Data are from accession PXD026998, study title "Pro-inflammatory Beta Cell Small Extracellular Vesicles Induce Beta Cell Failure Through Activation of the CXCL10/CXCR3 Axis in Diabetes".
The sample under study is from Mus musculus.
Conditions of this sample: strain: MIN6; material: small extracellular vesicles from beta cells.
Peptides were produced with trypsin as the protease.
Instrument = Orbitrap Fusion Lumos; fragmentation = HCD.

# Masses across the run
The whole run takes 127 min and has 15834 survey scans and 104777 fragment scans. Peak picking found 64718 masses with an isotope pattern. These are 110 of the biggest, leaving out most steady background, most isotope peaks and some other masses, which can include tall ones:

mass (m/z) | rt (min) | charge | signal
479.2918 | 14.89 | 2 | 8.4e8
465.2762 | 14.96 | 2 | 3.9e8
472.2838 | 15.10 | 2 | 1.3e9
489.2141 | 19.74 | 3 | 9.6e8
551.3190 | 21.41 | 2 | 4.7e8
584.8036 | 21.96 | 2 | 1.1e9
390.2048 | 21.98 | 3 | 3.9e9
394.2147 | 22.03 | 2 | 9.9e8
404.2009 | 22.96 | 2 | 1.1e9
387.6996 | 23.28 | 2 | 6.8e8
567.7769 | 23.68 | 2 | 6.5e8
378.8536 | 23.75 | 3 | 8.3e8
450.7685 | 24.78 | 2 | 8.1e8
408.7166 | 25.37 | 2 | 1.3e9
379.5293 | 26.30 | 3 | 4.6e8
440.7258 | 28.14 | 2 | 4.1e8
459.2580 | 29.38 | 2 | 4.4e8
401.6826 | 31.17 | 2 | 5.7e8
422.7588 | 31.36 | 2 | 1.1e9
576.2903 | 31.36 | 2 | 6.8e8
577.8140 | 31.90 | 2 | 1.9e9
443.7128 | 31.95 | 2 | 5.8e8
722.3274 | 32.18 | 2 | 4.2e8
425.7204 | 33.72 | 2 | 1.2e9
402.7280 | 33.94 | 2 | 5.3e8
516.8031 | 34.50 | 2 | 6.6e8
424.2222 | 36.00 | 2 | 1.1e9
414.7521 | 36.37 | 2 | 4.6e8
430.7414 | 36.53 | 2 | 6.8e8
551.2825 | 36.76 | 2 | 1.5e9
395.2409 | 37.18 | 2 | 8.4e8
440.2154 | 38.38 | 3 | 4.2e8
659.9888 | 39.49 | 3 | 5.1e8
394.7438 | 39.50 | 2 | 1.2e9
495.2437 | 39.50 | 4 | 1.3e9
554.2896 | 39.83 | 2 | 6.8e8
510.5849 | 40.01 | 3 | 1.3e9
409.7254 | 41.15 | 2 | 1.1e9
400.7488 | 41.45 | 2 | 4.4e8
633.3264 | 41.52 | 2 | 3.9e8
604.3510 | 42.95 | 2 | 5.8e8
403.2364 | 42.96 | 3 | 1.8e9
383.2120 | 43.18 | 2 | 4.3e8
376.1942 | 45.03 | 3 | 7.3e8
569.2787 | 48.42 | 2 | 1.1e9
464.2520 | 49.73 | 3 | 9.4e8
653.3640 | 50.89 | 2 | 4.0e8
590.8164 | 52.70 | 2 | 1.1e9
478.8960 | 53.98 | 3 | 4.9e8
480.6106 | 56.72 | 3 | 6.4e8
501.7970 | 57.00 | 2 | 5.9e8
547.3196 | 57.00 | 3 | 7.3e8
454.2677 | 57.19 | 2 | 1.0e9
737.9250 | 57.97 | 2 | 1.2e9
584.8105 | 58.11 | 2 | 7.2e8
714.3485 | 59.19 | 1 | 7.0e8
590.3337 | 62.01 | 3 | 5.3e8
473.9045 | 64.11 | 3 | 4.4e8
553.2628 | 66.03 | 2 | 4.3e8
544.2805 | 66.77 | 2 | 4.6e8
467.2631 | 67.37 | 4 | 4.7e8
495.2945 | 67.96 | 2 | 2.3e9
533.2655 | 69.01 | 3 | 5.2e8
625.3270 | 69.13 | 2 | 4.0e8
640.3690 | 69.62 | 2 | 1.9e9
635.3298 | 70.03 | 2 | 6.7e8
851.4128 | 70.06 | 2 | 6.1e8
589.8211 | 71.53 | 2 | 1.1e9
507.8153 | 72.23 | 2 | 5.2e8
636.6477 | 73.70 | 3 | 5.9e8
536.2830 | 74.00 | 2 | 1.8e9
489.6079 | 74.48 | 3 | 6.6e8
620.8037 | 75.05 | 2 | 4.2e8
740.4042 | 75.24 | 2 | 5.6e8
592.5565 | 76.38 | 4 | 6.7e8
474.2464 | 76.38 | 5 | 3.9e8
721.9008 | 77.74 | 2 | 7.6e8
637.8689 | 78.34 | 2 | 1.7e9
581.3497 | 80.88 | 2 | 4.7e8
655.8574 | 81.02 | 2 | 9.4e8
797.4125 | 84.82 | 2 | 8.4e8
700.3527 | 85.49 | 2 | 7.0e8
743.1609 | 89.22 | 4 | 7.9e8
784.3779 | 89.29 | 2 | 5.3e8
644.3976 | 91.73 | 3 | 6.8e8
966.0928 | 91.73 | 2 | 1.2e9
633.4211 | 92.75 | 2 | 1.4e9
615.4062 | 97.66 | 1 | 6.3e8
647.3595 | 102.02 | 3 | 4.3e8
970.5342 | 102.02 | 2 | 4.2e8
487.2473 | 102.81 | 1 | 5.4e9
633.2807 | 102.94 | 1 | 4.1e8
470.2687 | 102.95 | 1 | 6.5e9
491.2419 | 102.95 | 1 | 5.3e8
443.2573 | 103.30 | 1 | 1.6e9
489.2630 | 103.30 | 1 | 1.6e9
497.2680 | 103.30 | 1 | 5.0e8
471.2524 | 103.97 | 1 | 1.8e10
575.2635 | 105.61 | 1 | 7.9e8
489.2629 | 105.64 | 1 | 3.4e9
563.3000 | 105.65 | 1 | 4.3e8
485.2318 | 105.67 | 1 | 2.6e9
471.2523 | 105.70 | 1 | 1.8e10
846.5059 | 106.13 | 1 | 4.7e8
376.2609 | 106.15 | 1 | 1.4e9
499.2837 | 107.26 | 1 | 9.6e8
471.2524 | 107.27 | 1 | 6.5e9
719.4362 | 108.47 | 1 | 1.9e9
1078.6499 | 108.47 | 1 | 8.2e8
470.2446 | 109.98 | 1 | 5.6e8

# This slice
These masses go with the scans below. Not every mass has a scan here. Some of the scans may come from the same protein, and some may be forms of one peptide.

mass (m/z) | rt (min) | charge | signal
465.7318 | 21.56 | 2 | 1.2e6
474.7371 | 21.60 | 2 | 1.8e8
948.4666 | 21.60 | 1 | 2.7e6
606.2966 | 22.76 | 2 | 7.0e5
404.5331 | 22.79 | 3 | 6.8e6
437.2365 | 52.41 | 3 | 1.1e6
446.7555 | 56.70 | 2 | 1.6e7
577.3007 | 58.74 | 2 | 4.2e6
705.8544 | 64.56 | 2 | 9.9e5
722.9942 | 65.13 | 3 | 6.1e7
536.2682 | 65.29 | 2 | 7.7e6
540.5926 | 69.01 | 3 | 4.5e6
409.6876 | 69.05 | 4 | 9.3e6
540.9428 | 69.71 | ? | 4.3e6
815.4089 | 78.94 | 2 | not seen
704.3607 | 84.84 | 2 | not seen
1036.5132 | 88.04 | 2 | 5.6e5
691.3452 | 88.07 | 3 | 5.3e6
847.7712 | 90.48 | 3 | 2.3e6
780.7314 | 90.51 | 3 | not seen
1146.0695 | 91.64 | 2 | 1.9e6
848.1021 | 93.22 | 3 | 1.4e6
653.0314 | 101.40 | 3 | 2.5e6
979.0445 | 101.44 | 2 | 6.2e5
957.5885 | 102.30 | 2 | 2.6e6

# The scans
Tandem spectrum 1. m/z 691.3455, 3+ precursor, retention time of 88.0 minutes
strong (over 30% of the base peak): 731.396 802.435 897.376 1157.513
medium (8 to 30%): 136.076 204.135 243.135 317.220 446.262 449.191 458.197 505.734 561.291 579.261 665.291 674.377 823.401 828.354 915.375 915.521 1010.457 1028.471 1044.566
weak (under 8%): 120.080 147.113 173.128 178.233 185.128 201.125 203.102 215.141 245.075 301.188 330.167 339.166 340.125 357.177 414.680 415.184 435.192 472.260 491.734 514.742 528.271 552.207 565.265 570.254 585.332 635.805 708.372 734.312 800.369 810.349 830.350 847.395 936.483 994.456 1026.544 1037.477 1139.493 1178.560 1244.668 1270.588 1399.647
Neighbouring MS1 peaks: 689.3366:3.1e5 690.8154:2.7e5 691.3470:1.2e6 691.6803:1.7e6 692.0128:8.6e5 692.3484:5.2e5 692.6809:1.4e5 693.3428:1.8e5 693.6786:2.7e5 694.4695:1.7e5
Likeliest peptide: DHSPDLYSLELAGLDELGK (confidence 75%) or DHSPDLYSLELAGLDEIGK (confidence 20%)
Mass alone cannot separate the I and L versions.
Peaks accounted for (first sequence):
136.076,immonium Y
147.113,y(1)
173.128,int. SL-CO
185.128,int. LA
201.125,int. SL
204.135,y(2)
215.141,int. LE-CO
243.135,int. LE
245.075,int. DE
317.220,y(3)
330.167,int. SLE
340.125,b(3)
357.177,int. AGLD
414.680,b(7)^2
415.184,int. GLDE
446.262,y(4)
449.191,b(8)-H2O^2
458.197,b(8)^2
505.734,b(9)-H2O^2
514.742,b(9)^2
552.207,b(5)
561.291,y(5)
570.254,b(10)-H2O^2
579.261,b(10)^2
635.805,b(11)^2
665.291,b(6)
674.377,y(6)
731.396,y(7)
802.435,y(8)
810.349,b(7)-H2O
828.354,b(7)
897.376,b(8)-H2O
915.375,b(8)
915.521,y(9)
1010.457,b(9)-H2O
1026.544,y(10)-H2O
1028.471,b(9)
1044.566,y(10)
1139.493,b(10)-H2O
1157.513,b(10)
1244.668,y(12)
1270.588,b(11)

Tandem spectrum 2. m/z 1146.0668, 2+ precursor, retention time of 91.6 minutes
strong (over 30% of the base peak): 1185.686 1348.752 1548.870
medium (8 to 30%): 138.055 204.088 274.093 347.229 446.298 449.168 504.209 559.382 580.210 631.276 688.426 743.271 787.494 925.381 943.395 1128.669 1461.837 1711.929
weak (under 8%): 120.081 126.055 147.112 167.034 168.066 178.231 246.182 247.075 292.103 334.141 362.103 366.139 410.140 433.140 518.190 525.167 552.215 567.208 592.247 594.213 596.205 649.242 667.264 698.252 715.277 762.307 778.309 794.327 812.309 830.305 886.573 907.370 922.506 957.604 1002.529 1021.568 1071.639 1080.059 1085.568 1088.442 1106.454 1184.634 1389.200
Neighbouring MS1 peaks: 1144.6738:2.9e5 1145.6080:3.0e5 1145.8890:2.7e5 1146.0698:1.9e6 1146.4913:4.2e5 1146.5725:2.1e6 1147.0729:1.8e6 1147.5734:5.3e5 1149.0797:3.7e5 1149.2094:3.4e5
Likeliest peptide: FADDMYSLYGGNAVVELVTVK (confidence 99%)
Peaks accounted for:
120.081,immonium F
147.112,y(1)
246.182,y(2)
247.075,int. DM
334.141,b(3)
347.229,y(3)
362.103,int. DDM
410.140,int. DMY
433.140,int. ADDM
446.298,y(4)
449.168,b(4)
525.167,int. DDMY
552.215,a(5)
559.382,y(5)
580.210,b(5)
688.426,y(6)
715.277,a(6)
743.271,b(6)
787.494,y(7)
830.305,b(7)
925.381,b(8)-H2O
943.395,b(8)
957.604,y(9)
1071.639,y(10)
1088.442,b(9)-H2O
1106.454,b(9)
1128.669,y(11)
1185.686,y(12)
1348.752,y(13)
1461.837,y(14)
1548.870,y(15)
1711.929,y(16)

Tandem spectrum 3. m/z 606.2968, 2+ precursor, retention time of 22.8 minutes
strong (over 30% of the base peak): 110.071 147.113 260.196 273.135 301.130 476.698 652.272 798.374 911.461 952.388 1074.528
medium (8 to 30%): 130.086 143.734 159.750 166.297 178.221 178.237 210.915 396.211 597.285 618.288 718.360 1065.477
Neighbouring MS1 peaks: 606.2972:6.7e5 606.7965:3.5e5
Likeliest peptide: HYLGHNDDIK (confidence 99%)
Peaks accounted for:
110.071,immonium H
130.086,y(1)-NH3
147.113,y(1)
260.196,y(2)
273.135,a(2)
301.130,b(2)
476.698,b(8)^2
597.285,prec-H2O^2
798.374,y(7)
911.461,y(8)
952.388,b(8)
1065.477,b(9)
1074.528,y(9)

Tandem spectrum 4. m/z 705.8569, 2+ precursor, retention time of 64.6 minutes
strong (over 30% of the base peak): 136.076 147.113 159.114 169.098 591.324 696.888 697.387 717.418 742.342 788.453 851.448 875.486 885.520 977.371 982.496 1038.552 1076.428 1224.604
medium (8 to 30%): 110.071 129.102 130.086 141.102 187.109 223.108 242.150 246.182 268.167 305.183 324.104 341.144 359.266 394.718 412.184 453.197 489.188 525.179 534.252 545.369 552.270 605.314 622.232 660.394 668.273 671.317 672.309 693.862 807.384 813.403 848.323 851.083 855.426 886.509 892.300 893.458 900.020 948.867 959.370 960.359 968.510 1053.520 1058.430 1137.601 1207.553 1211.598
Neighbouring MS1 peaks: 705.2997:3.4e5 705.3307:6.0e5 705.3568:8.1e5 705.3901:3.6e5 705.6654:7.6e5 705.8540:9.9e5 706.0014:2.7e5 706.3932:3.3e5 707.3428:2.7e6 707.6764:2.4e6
Likeliest peptide: not identified
Several fragments fit a peptide of similar m/z: YC(cam)GSGPPEEVYSAGDSVLVK [z=3] - y(1) 147.113, y(2) 246.182, b(2) 324.104, y(3) 359.266, b(5) 525.179, y(5) 545.369, b(6) 622.232, y(6) 660.394, y(7) 717.418, y(8) 788.453, b(8) 848.323, y(9) 875.486, b(9) 977.371, y(10) 1038.552, b(10) 1076.428

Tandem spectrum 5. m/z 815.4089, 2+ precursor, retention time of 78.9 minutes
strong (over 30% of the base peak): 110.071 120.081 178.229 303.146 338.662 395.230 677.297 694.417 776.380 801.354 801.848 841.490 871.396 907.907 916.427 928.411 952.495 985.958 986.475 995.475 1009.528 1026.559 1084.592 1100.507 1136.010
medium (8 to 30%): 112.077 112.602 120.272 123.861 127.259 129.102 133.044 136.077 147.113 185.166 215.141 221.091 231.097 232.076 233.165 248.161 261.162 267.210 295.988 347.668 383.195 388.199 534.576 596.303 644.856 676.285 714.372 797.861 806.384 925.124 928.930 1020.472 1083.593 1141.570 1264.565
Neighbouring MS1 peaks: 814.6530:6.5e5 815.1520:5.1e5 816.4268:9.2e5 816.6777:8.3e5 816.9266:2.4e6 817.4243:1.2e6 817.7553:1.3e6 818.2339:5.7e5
Likeliest peptide: unassigned

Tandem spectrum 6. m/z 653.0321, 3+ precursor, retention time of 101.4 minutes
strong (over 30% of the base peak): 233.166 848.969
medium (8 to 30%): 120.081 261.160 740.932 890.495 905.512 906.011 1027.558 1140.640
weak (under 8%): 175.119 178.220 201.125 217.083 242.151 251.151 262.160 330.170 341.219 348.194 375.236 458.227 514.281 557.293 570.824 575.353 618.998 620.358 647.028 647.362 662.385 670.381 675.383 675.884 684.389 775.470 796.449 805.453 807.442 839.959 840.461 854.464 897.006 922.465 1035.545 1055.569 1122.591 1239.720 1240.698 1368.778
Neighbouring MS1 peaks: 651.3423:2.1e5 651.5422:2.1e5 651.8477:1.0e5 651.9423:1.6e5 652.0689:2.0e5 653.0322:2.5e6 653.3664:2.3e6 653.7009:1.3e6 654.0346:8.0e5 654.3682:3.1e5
Likeliest peptide: FLSELQVLHDISSLLSR (confidence 99%)
Peaks accounted for:
120.081,immonium F
175.119,y(1)
201.125,int. LS
217.083,int. SE
233.166,a(2)
242.151,int. LQ
251.151,int. LH
261.160,b(2)
330.170,int. LSE
341.219,int. LQV
348.194,b(3)
375.236,y(3)
458.227,int. SELQ
514.281,y(9)^2
570.824,y(10)^2
575.353,y(5)
620.358,y(11)^2
647.028,prec-H2O^3
647.362,prec-NH3^3
662.385,y(6)
675.383,y(12)-H2O^2
684.389,y(12)^2
740.932,y(13)^2
775.470,y(7)
796.449,y(14)-H2O^2
805.453,y(14)^2
839.959,b(15)-NH3^2
840.461,y(15)-NH3^2
848.969,y(15)^2
890.495,y(8)
897.006,y(16)-NH3^2
905.512,y(16)^2
906.011,y(16)^2+i
1027.558,y(9)
1140.640,y(10)
1239.720,y(11)

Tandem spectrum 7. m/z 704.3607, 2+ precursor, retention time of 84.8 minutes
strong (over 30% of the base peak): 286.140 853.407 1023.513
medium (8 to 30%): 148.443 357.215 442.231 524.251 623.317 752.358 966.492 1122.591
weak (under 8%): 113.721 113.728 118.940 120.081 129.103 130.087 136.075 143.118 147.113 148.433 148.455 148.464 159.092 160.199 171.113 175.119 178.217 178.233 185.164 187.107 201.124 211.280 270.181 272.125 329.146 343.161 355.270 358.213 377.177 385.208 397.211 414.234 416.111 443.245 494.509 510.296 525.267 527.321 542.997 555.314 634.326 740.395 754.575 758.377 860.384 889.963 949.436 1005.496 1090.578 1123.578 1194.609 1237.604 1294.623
Likeliest peptide: LGDVGITEVFSDR (confidence 99%)
Peaks accounted for:
120.081,immonium F
143.118,a(2)
171.113,b(2)
175.119,y(1)
270.181,int. VGI
272.125,int. GDV
286.140,b(3)
329.146,int. GDVG
357.215,a(4)
377.177,y(3)
385.208,b(4)
414.234,a(5)
442.231,b(5)
524.251,y(4)
527.321,a(6)
555.314,b(6)
623.317,y(5)
752.358,y(6)
853.407,y(7)
966.492,y(8)
1005.496,y(9)-H2O
1023.513,y(9)
1122.591,y(10)
1237.604,y(11)
1294.623,y(12)

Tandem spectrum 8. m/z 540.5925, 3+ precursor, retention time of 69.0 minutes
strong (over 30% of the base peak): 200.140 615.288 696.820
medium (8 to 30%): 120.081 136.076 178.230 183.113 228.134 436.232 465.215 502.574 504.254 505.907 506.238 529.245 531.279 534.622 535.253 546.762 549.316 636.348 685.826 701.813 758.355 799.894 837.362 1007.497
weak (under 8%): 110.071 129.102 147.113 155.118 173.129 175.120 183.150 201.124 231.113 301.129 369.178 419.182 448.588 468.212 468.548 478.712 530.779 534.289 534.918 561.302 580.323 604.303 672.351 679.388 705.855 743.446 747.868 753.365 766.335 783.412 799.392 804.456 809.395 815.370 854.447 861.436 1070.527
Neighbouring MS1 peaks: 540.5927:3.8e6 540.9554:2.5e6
Likeliest peptide: NLYHSEAFSINFR + a sodium ion in place of a proton (+21.982 Da) (site open) (confidence 90%)
Peaks accounted for:
110.071,immonium H
120.081,immonium F
136.076,immonium Y
173.129,int. SI-CO
175.120,y(1)
183.113,int. SI-H2O
200.140,a(2)
201.124,int. SI
228.134,b(2)
301.129,int. YH
419.182,b(7)^2
436.232,y(3)
502.574,y(12)^3
534.918,prec-NH3^3
535.253,prec-NH3^3+i
546.762,y(9)^2
549.316,y(4)
615.288,b(5)
636.348,y(5)
696.820,y(11)^2
753.365,y(12)^2
783.412,y(6)
837.362,b(7)
854.447,y(7)

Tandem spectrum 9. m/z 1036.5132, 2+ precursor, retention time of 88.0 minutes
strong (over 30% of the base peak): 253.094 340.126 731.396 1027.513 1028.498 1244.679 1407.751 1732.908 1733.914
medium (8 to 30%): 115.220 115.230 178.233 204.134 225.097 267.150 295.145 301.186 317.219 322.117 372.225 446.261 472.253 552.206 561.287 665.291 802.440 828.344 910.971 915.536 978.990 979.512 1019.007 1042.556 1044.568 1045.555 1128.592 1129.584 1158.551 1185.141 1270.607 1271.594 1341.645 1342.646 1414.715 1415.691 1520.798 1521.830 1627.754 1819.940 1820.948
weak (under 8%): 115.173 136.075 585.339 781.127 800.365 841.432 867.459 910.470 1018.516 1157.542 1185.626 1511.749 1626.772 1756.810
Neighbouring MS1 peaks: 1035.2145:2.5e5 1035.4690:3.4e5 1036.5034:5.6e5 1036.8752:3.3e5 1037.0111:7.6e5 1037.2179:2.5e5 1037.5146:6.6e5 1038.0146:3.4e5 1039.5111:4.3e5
Likeliest peptide: DHSPDLYSLELAGLDELGK (confidence 75%) or DHSPDLYSLELAGLDEIGK (confidence 20%)
Mass alone cannot separate the I and L versions.
Peaks accounted for (first sequence):
136.075,immonium Y
204.134,y(2)
225.097,a(2)
253.094,b(2)
317.219,y(3)
322.117,b(3)-H2O
340.126,b(3)
446.261,y(4)
552.206,b(5)
561.287,y(5)
665.291,b(6)
731.396,y(7)
800.365,a(7)
802.440,y(8)
828.344,b(7)
910.470,y(17)^2
910.971,y(17)^2+i
978.990,y(18)^2
1027.513,prec-H2O^2
1044.568,y(10)
1244.679,y(12)
1270.607,b(11)
1341.645,b(12)
1342.646,b(12)+i
1407.751,y(13)
1511.749,b(14)
1520.798,y(14)
1626.772,b(15)
1732.908,y(16)
1733.914,y(16)+i
1819.940,y(17)
1820.948,y(17)+i

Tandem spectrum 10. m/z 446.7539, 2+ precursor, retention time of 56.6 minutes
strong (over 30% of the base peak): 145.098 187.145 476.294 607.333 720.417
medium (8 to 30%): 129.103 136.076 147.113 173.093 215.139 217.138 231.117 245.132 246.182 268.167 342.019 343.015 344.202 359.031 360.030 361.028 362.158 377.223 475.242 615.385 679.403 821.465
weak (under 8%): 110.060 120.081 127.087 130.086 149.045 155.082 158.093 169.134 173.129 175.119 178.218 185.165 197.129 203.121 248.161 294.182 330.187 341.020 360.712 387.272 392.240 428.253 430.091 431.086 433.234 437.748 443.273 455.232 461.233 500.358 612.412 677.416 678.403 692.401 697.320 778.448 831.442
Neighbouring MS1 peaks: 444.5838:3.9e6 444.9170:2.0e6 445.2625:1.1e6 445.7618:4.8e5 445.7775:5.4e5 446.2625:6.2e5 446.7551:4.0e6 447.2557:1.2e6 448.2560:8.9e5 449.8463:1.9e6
Likeliest peptide: ATIMVMVK (confidence 99%)
Peaks accounted for:
129.103,y(1)-H2O
130.086,y(1)-NH3
145.098,a(2)
147.113,y(1)
155.082,b(2)-H2O
173.093,b(2)
187.145,int. TI-CO
197.129,int. TI-H2O
203.121,int. MV-CO
215.139,int. TI
217.138,int. IM-CO
231.117,int. MV
245.132,int. IM
246.182,y(2)
268.167,b(3)-H2O
330.187,int. VMV
344.202,int. IMV
360.712,y(6)^2
362.158,int. MVM
377.223,y(3)
437.748,prec-H2O^2
475.242,int. IMVM
476.294,y(4)
607.333,y(5)
720.417,y(6)
821.465,y(7)

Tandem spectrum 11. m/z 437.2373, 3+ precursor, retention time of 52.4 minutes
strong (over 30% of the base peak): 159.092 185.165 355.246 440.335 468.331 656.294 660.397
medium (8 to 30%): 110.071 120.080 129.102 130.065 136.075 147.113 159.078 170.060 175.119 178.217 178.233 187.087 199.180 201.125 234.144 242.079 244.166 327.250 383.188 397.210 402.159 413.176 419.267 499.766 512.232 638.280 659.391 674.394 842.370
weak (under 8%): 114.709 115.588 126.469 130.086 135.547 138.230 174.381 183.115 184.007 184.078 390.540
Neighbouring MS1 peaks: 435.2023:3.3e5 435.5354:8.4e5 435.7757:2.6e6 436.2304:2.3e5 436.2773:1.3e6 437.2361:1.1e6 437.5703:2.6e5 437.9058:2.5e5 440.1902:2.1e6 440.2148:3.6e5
Likeliest peptide: RVVLWGSDYSK (confidence 99%)
Peaks accounted for:
120.080,b(2)-NH3^2
129.102,y(1)-H2O
130.086,y(1)-NH3
136.075,immonium Y
147.113,y(1)
159.092,immonium W
234.144,y(2)
327.250,a(3)
355.246,b(3)
397.210,y(3)
413.176,y(7)-NH3^2
440.335,a(4)
468.331,b(4)
512.232,y(4)
638.280,y(6)-H2O
656.294,y(6)
842.370,y(7)

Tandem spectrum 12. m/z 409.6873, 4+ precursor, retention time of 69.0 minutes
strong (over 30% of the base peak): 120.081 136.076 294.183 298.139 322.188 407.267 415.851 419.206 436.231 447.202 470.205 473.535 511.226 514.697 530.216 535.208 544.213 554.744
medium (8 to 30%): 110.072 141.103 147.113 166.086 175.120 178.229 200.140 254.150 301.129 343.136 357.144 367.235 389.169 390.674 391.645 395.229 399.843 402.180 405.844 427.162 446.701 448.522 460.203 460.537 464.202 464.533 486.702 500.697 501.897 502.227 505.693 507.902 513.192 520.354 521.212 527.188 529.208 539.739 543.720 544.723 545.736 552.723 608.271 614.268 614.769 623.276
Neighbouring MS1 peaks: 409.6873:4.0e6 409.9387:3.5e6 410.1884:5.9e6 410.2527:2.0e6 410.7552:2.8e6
Relative to scan 8, the neutral mass is about 15.96 Da heavier. The peaks in common include that scan's y(1) and y(3). Moved by the same mass, divided by the ion's charge: scan 8's b(7)^2 to 427.162, y(9)^2 to 554.744, y(12)^3 to 507.902.
Likeliest peptide: NLYHSEAFSINFR + a calcium ion in place of two protons (+37.947 Da) (site open) (confidence 90%)
Peaks accounted for:
110.072,immonium H
120.081,immonium F
136.076,immonium Y
175.120,y(1)
200.140,a(2)
301.129,int. YH
322.188,y(2)
391.645,b(6)^2
415.851,y(10)^3
419.206,y(3)-NH3
427.162,b(7)^2
436.231,y(3)
470.205,y(11)^3
500.697,b(8)^2
507.902,y(12)^3
511.226,y(8)^2
535.208,b(9)-H2O^2
544.213,b(9)^2
545.736,y(9)-H2O^2
554.744,y(9)^2
614.268,y(10)-H2O^2
614.769,y(10)-H2O^2+i
623.276,y(10)^2

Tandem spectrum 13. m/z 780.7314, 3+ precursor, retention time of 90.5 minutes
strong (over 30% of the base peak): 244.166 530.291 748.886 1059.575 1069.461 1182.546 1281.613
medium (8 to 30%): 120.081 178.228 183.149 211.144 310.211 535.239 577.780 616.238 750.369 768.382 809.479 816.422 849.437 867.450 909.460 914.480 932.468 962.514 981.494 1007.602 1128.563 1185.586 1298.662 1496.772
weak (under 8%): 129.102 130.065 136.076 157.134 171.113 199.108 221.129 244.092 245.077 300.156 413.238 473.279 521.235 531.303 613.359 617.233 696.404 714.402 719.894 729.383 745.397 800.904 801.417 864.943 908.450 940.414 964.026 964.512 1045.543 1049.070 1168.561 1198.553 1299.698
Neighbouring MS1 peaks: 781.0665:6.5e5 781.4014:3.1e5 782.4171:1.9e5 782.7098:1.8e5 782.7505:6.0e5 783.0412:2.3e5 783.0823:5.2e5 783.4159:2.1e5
Likeliest peptide: DESFHPLNELVPLVYVEDPK (confidence 99%)
Peaks accounted for:
120.081,immonium F
129.102,y(1)-H2O
136.076,immonium Y
183.149,int. PL-CO
211.144,int. PL
244.092,int. NE
244.166,y(2)
245.077,b(2)
310.211,int. LVP
473.279,int. PLVY
530.291,y(9)^2
535.239,b(9)^2
616.238,b(5)
750.369,y(6)
849.437,y(7)
940.414,b(8)
962.514,y(8)
1059.575,y(9)
1069.461,b(9)
1182.546,b(10)
1281.613,b(11)

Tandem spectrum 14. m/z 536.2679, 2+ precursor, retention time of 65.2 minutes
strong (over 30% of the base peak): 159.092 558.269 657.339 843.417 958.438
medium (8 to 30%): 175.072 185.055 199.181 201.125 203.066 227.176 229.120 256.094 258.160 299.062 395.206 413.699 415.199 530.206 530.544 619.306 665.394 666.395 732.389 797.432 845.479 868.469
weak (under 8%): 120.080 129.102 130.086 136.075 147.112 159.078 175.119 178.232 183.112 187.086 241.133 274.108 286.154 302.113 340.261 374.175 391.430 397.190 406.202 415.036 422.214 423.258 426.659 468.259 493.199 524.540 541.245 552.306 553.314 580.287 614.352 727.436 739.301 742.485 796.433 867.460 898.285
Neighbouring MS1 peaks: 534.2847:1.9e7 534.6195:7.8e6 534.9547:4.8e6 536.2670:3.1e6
Likeliest peptide: LDWVYGYR (confidence 99%)
Peaks accounted for:
136.075,immonium Y
159.092,immonium W
175.119,y(1)
201.125,a(2)
229.120,b(2)
258.160,int. WV-CO
286.154,int. WV
302.113,int. DW
395.206,y(3)
397.190,b(3)-H2O
413.699,y(6)-NH3^2
415.199,b(3)
422.214,y(6)^2
541.245,y(4)-NH3
558.269,y(4)
657.339,y(5)
843.417,y(6)
958.438,y(7)

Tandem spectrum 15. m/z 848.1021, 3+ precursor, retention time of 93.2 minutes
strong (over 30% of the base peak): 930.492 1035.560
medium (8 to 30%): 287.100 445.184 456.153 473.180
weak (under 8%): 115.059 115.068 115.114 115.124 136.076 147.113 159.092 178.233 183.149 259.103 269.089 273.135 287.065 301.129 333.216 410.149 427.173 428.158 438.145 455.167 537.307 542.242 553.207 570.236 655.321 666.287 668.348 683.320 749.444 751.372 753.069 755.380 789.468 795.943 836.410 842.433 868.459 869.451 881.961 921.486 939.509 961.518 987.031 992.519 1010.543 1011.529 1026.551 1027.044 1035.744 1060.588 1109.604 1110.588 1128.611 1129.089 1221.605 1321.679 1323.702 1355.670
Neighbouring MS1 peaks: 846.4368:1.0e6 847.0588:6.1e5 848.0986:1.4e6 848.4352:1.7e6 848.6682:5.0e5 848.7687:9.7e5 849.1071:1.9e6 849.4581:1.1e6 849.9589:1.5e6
Likeliest peptide: N(deam)GNWPIPGDRIPDVAALSMGFSVK (confidence 80%) or NGN(deam)WPIPGDRIPDVAALSMGFSVK (confidence 20%)
Localization is not certain.
Peaks accounted for (first sequence):
147.113,y(1)
159.092,immonium W
259.103,a(3)
269.089,b(3)-H2O
273.135,int. NW-CO
287.100,b(3)
301.129,int. NW
333.216,y(3)
445.184,a(4)
455.167,b(4)-H2O
456.153,b(4)-NH3
473.180,b(4)
537.307,y(5)
542.242,a(5)
553.207,b(5)-NH3
570.236,b(5)
655.321,a(6)
666.287,b(6)-NH3
668.348,y(6)
683.320,b(6)
755.380,y(7)
795.943,y(15)^2
842.433,prec-NH3^3
868.459,y(8)
881.961,y(17)^2
921.486,y(9)-H2O
930.492,y(18)^2
939.509,y(9)
987.031,y(19)^2
992.519,y(10)-H2O
1010.543,y(10)
1026.551,y(20)-H2O^2
1027.044,y(20)-NH3^2
1035.560,y(20)^2
1109.604,y(11)
1128.611,y(21)^2
1221.605,b(11)
1321.679,y(13)

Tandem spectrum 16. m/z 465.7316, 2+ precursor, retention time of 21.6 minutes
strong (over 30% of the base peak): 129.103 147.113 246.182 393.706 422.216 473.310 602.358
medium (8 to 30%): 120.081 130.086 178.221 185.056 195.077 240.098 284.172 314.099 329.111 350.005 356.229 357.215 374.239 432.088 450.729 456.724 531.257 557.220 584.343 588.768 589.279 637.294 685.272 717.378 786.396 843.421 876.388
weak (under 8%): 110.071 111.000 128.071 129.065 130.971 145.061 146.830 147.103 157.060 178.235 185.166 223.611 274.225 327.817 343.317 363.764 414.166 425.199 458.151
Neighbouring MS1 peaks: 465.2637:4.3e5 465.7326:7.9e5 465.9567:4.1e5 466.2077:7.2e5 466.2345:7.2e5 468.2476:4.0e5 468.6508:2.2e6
Likeliest peptide: SGS(-h2o)DEVQVK (confidence 85%)
Peaks accounted for:
129.103,y(1)-H2O
130.086,y(1)-NH3
145.061,b(2)
147.113,y(1)
157.060,int. S(-h2o)D-CO
185.056,int. S(-h2o)D
246.182,y(2)
314.099,int. S(-h2o)DE
329.111,b(4)
356.229,y(3)-H2O
357.215,y(3)-NH3
374.239,y(3)
393.706,y(7)^2
422.216,y(8)^2
456.724,prec-H2O^2
458.151,b(5)
473.310,y(4)
557.220,b(6)
584.343,y(5)-H2O
602.358,y(5)
685.272,b(7)
717.378,y(6)
786.396,y(7)
843.421,y(8)

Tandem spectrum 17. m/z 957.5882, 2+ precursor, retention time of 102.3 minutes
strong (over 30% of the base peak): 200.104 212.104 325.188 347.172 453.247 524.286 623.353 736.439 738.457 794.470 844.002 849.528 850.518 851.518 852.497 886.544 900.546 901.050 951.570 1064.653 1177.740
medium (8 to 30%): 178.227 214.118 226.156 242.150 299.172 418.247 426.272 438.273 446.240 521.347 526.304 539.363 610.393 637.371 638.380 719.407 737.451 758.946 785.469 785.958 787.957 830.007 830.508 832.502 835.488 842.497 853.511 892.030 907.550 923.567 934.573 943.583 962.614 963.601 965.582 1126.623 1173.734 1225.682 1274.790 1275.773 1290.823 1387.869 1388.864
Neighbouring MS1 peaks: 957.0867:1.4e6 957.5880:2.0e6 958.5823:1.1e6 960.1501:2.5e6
Likeliest peptide: ITQPVVVVAIVGLYRTGK picked at isotope +1 (confidence 35%)
Peaks accounted for:
325.188,b(3)-H2O
610.393,a(6)
638.380,b(6)
719.407,y(6)-H2O
737.451,b(7)
738.457,b(7)+i
892.030,y(17)-NH3^2
900.546,y(17)^2
901.050,y(17)^2+i
907.550,b(9)
1275.773,y(12)

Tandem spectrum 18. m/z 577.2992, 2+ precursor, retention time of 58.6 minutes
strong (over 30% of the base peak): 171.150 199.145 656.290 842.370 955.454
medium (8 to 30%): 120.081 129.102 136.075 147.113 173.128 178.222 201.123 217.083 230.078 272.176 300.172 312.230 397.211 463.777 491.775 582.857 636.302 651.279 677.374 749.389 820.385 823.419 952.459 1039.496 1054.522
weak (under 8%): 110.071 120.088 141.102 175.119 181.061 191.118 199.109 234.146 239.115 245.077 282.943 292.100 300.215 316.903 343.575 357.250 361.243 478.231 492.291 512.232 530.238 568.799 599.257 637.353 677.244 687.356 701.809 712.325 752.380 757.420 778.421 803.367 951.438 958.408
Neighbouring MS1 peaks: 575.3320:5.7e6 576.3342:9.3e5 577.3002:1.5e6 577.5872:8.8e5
Relative to scan 11, this peptide measures about 156.11 Da lighter. Recurring here: scan 11's y(1), y(2), y(3), y(4), y(6) and y(7). Shifted by that mass: that scan's b(3) to 199.145 (b(2) here), b(4) to 312.230 (b(3) here).
Likeliest peptide: VVLWGSDYSK (confidence 99%)
Peaks accounted for:
129.102,y(1)-H2O
136.075,immonium Y
147.113,y(1)
171.150,a(2)
199.145,b(2)
234.146,y(2)
272.176,int. LW-CO
300.172,int. LW
312.230,b(3)
397.211,y(3)
478.231,y(8)^2
512.232,y(4)
656.290,y(6)
842.370,y(7)
955.454,y(8)
1054.522,y(9)

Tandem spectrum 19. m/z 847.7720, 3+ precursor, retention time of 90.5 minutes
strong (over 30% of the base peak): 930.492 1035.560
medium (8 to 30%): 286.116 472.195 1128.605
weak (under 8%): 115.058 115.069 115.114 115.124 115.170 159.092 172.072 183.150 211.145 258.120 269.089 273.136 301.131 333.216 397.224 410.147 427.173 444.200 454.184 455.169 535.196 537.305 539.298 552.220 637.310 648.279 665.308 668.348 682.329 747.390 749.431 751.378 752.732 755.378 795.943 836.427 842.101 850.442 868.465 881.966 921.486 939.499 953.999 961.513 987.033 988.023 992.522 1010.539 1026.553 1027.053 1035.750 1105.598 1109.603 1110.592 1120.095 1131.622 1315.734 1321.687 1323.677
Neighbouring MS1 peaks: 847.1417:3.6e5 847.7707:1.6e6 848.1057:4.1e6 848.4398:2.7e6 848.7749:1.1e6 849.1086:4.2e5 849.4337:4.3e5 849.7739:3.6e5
Likeliest peptide: NGNWPIPGDRIPDVAALSMGFSVK (confidence 99%)
Peaks accounted for:
159.092,immonium W
172.072,b(2)
183.150,int. PI-CO
211.145,int. PI
258.120,a(3)
269.089,b(3)-NH3
273.136,int. NW-CO
286.116,b(3)
301.131,int. NW
333.216,y(3)
397.224,int. WPI
444.200,a(4)
454.184,b(4)-H2O
455.169,b(4)-NH3
472.195,b(4)
537.305,y(5)
539.298,int. PGDRI
552.220,b(5)-NH3
665.308,b(6)-NH3
668.348,y(6)
682.329,b(6)
752.732,y(21)^3
755.378,y(7)
795.943,y(15)^2
842.101,prec-NH3^3
868.465,y(8)
881.966,y(17)^2
921.486,y(9)-H2O
930.492,y(18)^2
939.499,y(9)
987.033,y(19)^2
992.522,y(10)-H2O
1010.539,y(10)
1026.553,y(20)-H2O^2
1027.053,y(20)-NH3^2
1035.560,y(20)^2
1109.603,y(11)
1120.095,y(21)-NH3^2
1128.605,y(21)^2
1321.687,y(13)

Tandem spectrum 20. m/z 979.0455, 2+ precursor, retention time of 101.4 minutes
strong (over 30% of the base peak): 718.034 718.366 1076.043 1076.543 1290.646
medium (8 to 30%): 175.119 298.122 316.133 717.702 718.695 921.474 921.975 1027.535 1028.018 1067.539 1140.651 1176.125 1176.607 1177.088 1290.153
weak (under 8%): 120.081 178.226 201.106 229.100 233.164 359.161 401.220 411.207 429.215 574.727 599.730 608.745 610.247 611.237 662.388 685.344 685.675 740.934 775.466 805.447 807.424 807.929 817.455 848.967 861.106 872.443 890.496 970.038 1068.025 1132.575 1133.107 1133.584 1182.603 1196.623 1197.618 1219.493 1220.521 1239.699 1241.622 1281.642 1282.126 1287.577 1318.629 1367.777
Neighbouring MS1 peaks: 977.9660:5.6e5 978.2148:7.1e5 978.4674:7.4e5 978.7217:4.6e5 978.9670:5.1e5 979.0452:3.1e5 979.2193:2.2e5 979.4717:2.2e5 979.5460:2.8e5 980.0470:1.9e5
Same neutral mass as scan 6, in a different charge state and at about the same time. Recurring here: that scan's y(7), y(8), y(9), y(10), y(11), y(13)^2, y(14)^2 and y(15)^2.
Likeliest peptide: FLSELQVLHDISSLLSR (confidence 99%)
Peaks accounted for:
120.081,immonium F
175.119,y(1)
233.164,a(2)
662.388,y(6)
718.366,b(6)
740.934,y(13)^2
775.466,y(7)
805.447,y(14)^2
817.455,b(7)
848.967,y(15)^2
890.496,y(8)
970.038,prec-H2O^2
1027.535,y(9)
1140.651,y(10)
1182.603,b(10)
1239.699,y(11)
1367.777,y(12)

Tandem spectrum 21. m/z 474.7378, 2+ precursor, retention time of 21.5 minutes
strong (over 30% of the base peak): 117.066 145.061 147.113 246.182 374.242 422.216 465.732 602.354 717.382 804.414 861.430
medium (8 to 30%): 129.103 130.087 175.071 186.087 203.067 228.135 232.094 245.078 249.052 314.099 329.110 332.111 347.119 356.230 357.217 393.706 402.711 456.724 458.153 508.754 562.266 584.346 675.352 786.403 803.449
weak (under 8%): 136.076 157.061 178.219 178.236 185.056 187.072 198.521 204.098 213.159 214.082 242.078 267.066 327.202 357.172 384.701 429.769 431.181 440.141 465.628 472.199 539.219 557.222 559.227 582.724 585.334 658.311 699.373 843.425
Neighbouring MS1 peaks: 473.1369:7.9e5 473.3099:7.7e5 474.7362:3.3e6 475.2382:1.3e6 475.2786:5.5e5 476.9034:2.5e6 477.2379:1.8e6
Relative to scan 16, the neutral mass is about 18.01 Da heavier. Shared peaks include that scan's b(2), y(1), y(2), y(3), y(5) and y(6). Moved by the same mass, divided by the ion's charge: scan 16's b(4) to 347.119, y(7) to 804.414, y(7)^2 to 402.711, y(8) to 861.430.
Likeliest peptide: SGSDEVQVK (confidence 99%)
Peaks accounted for:
117.066,a(2)
129.103,y(1)-H2O
130.087,y(1)-NH3
145.061,b(2)
147.113,y(1)
175.071,int. SD-CO
185.056,int. SD-H2O
203.067,int. SD
204.098,a(3)
214.082,b(3)-H2O
228.135,int. VQ
232.094,b(3)
245.078,int. DE
246.182,y(2)
314.099,int. SDE-H2O
327.202,int. VQV
329.110,b(4)-H2O
332.111,int. SDE
347.119,b(4)
356.230,y(3)-H2O
357.217,y(3)-NH3
374.242,y(3)
393.706,y(7)-H2O^2
402.711,y(7)^2
422.216,y(8)-H2O^2
431.181,int. SDEV
458.153,b(5)-H2O
465.732,prec-H2O^2
557.222,b(6)-H2O
584.346,y(5)-H2O
602.354,y(5)
699.373,y(6)-H2O
717.382,y(6)
786.403,y(7)-H2O
804.414,y(7)
843.425,y(8)-H2O
861.430,y(8)

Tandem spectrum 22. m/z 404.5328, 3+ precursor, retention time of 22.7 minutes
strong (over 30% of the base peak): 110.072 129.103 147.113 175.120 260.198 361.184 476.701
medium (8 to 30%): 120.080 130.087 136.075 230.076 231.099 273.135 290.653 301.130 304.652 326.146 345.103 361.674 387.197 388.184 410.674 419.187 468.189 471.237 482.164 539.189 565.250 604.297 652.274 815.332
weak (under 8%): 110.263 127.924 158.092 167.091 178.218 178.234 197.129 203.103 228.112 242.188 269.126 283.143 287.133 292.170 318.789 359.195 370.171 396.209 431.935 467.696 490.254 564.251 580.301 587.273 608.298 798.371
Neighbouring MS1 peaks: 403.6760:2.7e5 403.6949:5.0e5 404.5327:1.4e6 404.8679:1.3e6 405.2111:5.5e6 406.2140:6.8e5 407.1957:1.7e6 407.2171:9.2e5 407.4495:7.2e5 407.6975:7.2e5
The same neutral mass as scan 3, in a different charge state and at about the same time. Recurring here: scan 3's b(2), b(8)^2, y(1), y(2) and y(7).
Likeliest peptide: HYLGHNDDIK (confidence 99%)
Peaks accounted for:
110.072,immonium H
129.103,y(1)-H2O
130.087,y(1)-NH3
136.075,immonium Y
147.113,y(1)
230.076,int. ND
242.188,y(2)-H2O
260.198,y(2)
273.135,a(2)
301.130,b(2)
304.652,b(5)^2
345.103,int. NDD
361.674,b(6)^2
396.209,b(3)-H2O
410.674,b(7)-NH3^2
419.187,b(7)^2
467.696,b(8)-H2O^2
468.189,b(8)-NH3^2
471.237,b(4)
476.701,b(8)^2
482.164,int. HNDD
490.254,y(4)
580.301,a(5)
587.273,y(5)-NH3
604.297,y(5)
608.298,b(5)
798.371,y(7)

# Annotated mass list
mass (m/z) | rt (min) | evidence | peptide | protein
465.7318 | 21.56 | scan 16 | SGS(-h2o)DEVQVK | -
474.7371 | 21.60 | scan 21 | SGSDEVQVK | -
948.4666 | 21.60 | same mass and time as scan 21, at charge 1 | SGSDEVQVK | -
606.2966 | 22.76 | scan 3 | HYLGHNDDIK | Eml2
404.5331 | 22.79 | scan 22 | HYLGHNDDIK | Eml2
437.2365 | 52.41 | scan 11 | RVVLWGSDYSK | Eml2
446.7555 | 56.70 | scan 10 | ATIMVMVK | Atp6ap2
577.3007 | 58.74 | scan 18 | VVLWGSDYSK | Eml2
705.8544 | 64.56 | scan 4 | unknown | -
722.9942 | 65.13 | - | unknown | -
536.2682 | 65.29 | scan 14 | LDWVYGYR | Eml2 (or a close relative)
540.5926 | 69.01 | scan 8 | NLYHSEAFSINFR and a sodium ion in place of a proton (+21.982 Da), position not fixed by the fragments | -
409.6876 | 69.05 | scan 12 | NLYHSEAFSINFR plus a calcium ion in place of two protons (+37.947 Da), site not determined | -
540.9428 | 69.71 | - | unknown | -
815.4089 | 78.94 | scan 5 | unknown | -
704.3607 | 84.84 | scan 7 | LGDVGITEVFSDR | -
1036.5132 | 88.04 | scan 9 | DHSPDLYSLELAGLDELGK (I or L uncertain) | Atp6ap2
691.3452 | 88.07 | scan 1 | DHSPDLYSLELAGLDELGK (I or L uncertain) | Atp6ap2
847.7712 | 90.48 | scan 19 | NGNWPIPGDRIPDVAALSMGFSVK | Atp6ap2
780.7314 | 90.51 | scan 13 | DESFHPLNELVPLVYVEDPK | -
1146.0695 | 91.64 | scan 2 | FADDMYSLYGGNAVVELVTVK | Atp6ap2
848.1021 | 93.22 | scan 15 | N(deam)GNWPIPGDRIPDVAALSMGFSVK (site uncertain) | Atp6ap2
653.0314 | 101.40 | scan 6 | FLSELQVLHDISSLLSR | Atp6ap2
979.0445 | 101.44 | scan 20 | FLSELQVLHDISSLLSR | Atp6ap2
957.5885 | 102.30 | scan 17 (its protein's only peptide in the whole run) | ITQPVVVVAIVGLYRTGK picked at isotope +1 (only a guess) | Gbp2 (or a close relative), if the peptide is right (rests on one peptide)

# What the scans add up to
- Scans 1, 2, 6, 9, 10, 15, 19 and 20: 5 peptides of Renin receptor (Atp6ap2, Q9CYN9). These scans cover residues 33-56, 75-82, 184-200, 207-225 and 248-268 of its 350 residues.
- Scans 3, 11, 14, 18 and 22: 4 peptides of Echinoderm microtubule-associated protein-like 2 (Eml2, Q7TNG5). These scans cover residues 57-64, 100-109 and 317-327 of its 649 residues. 1 of the peptides could also come from a close relative.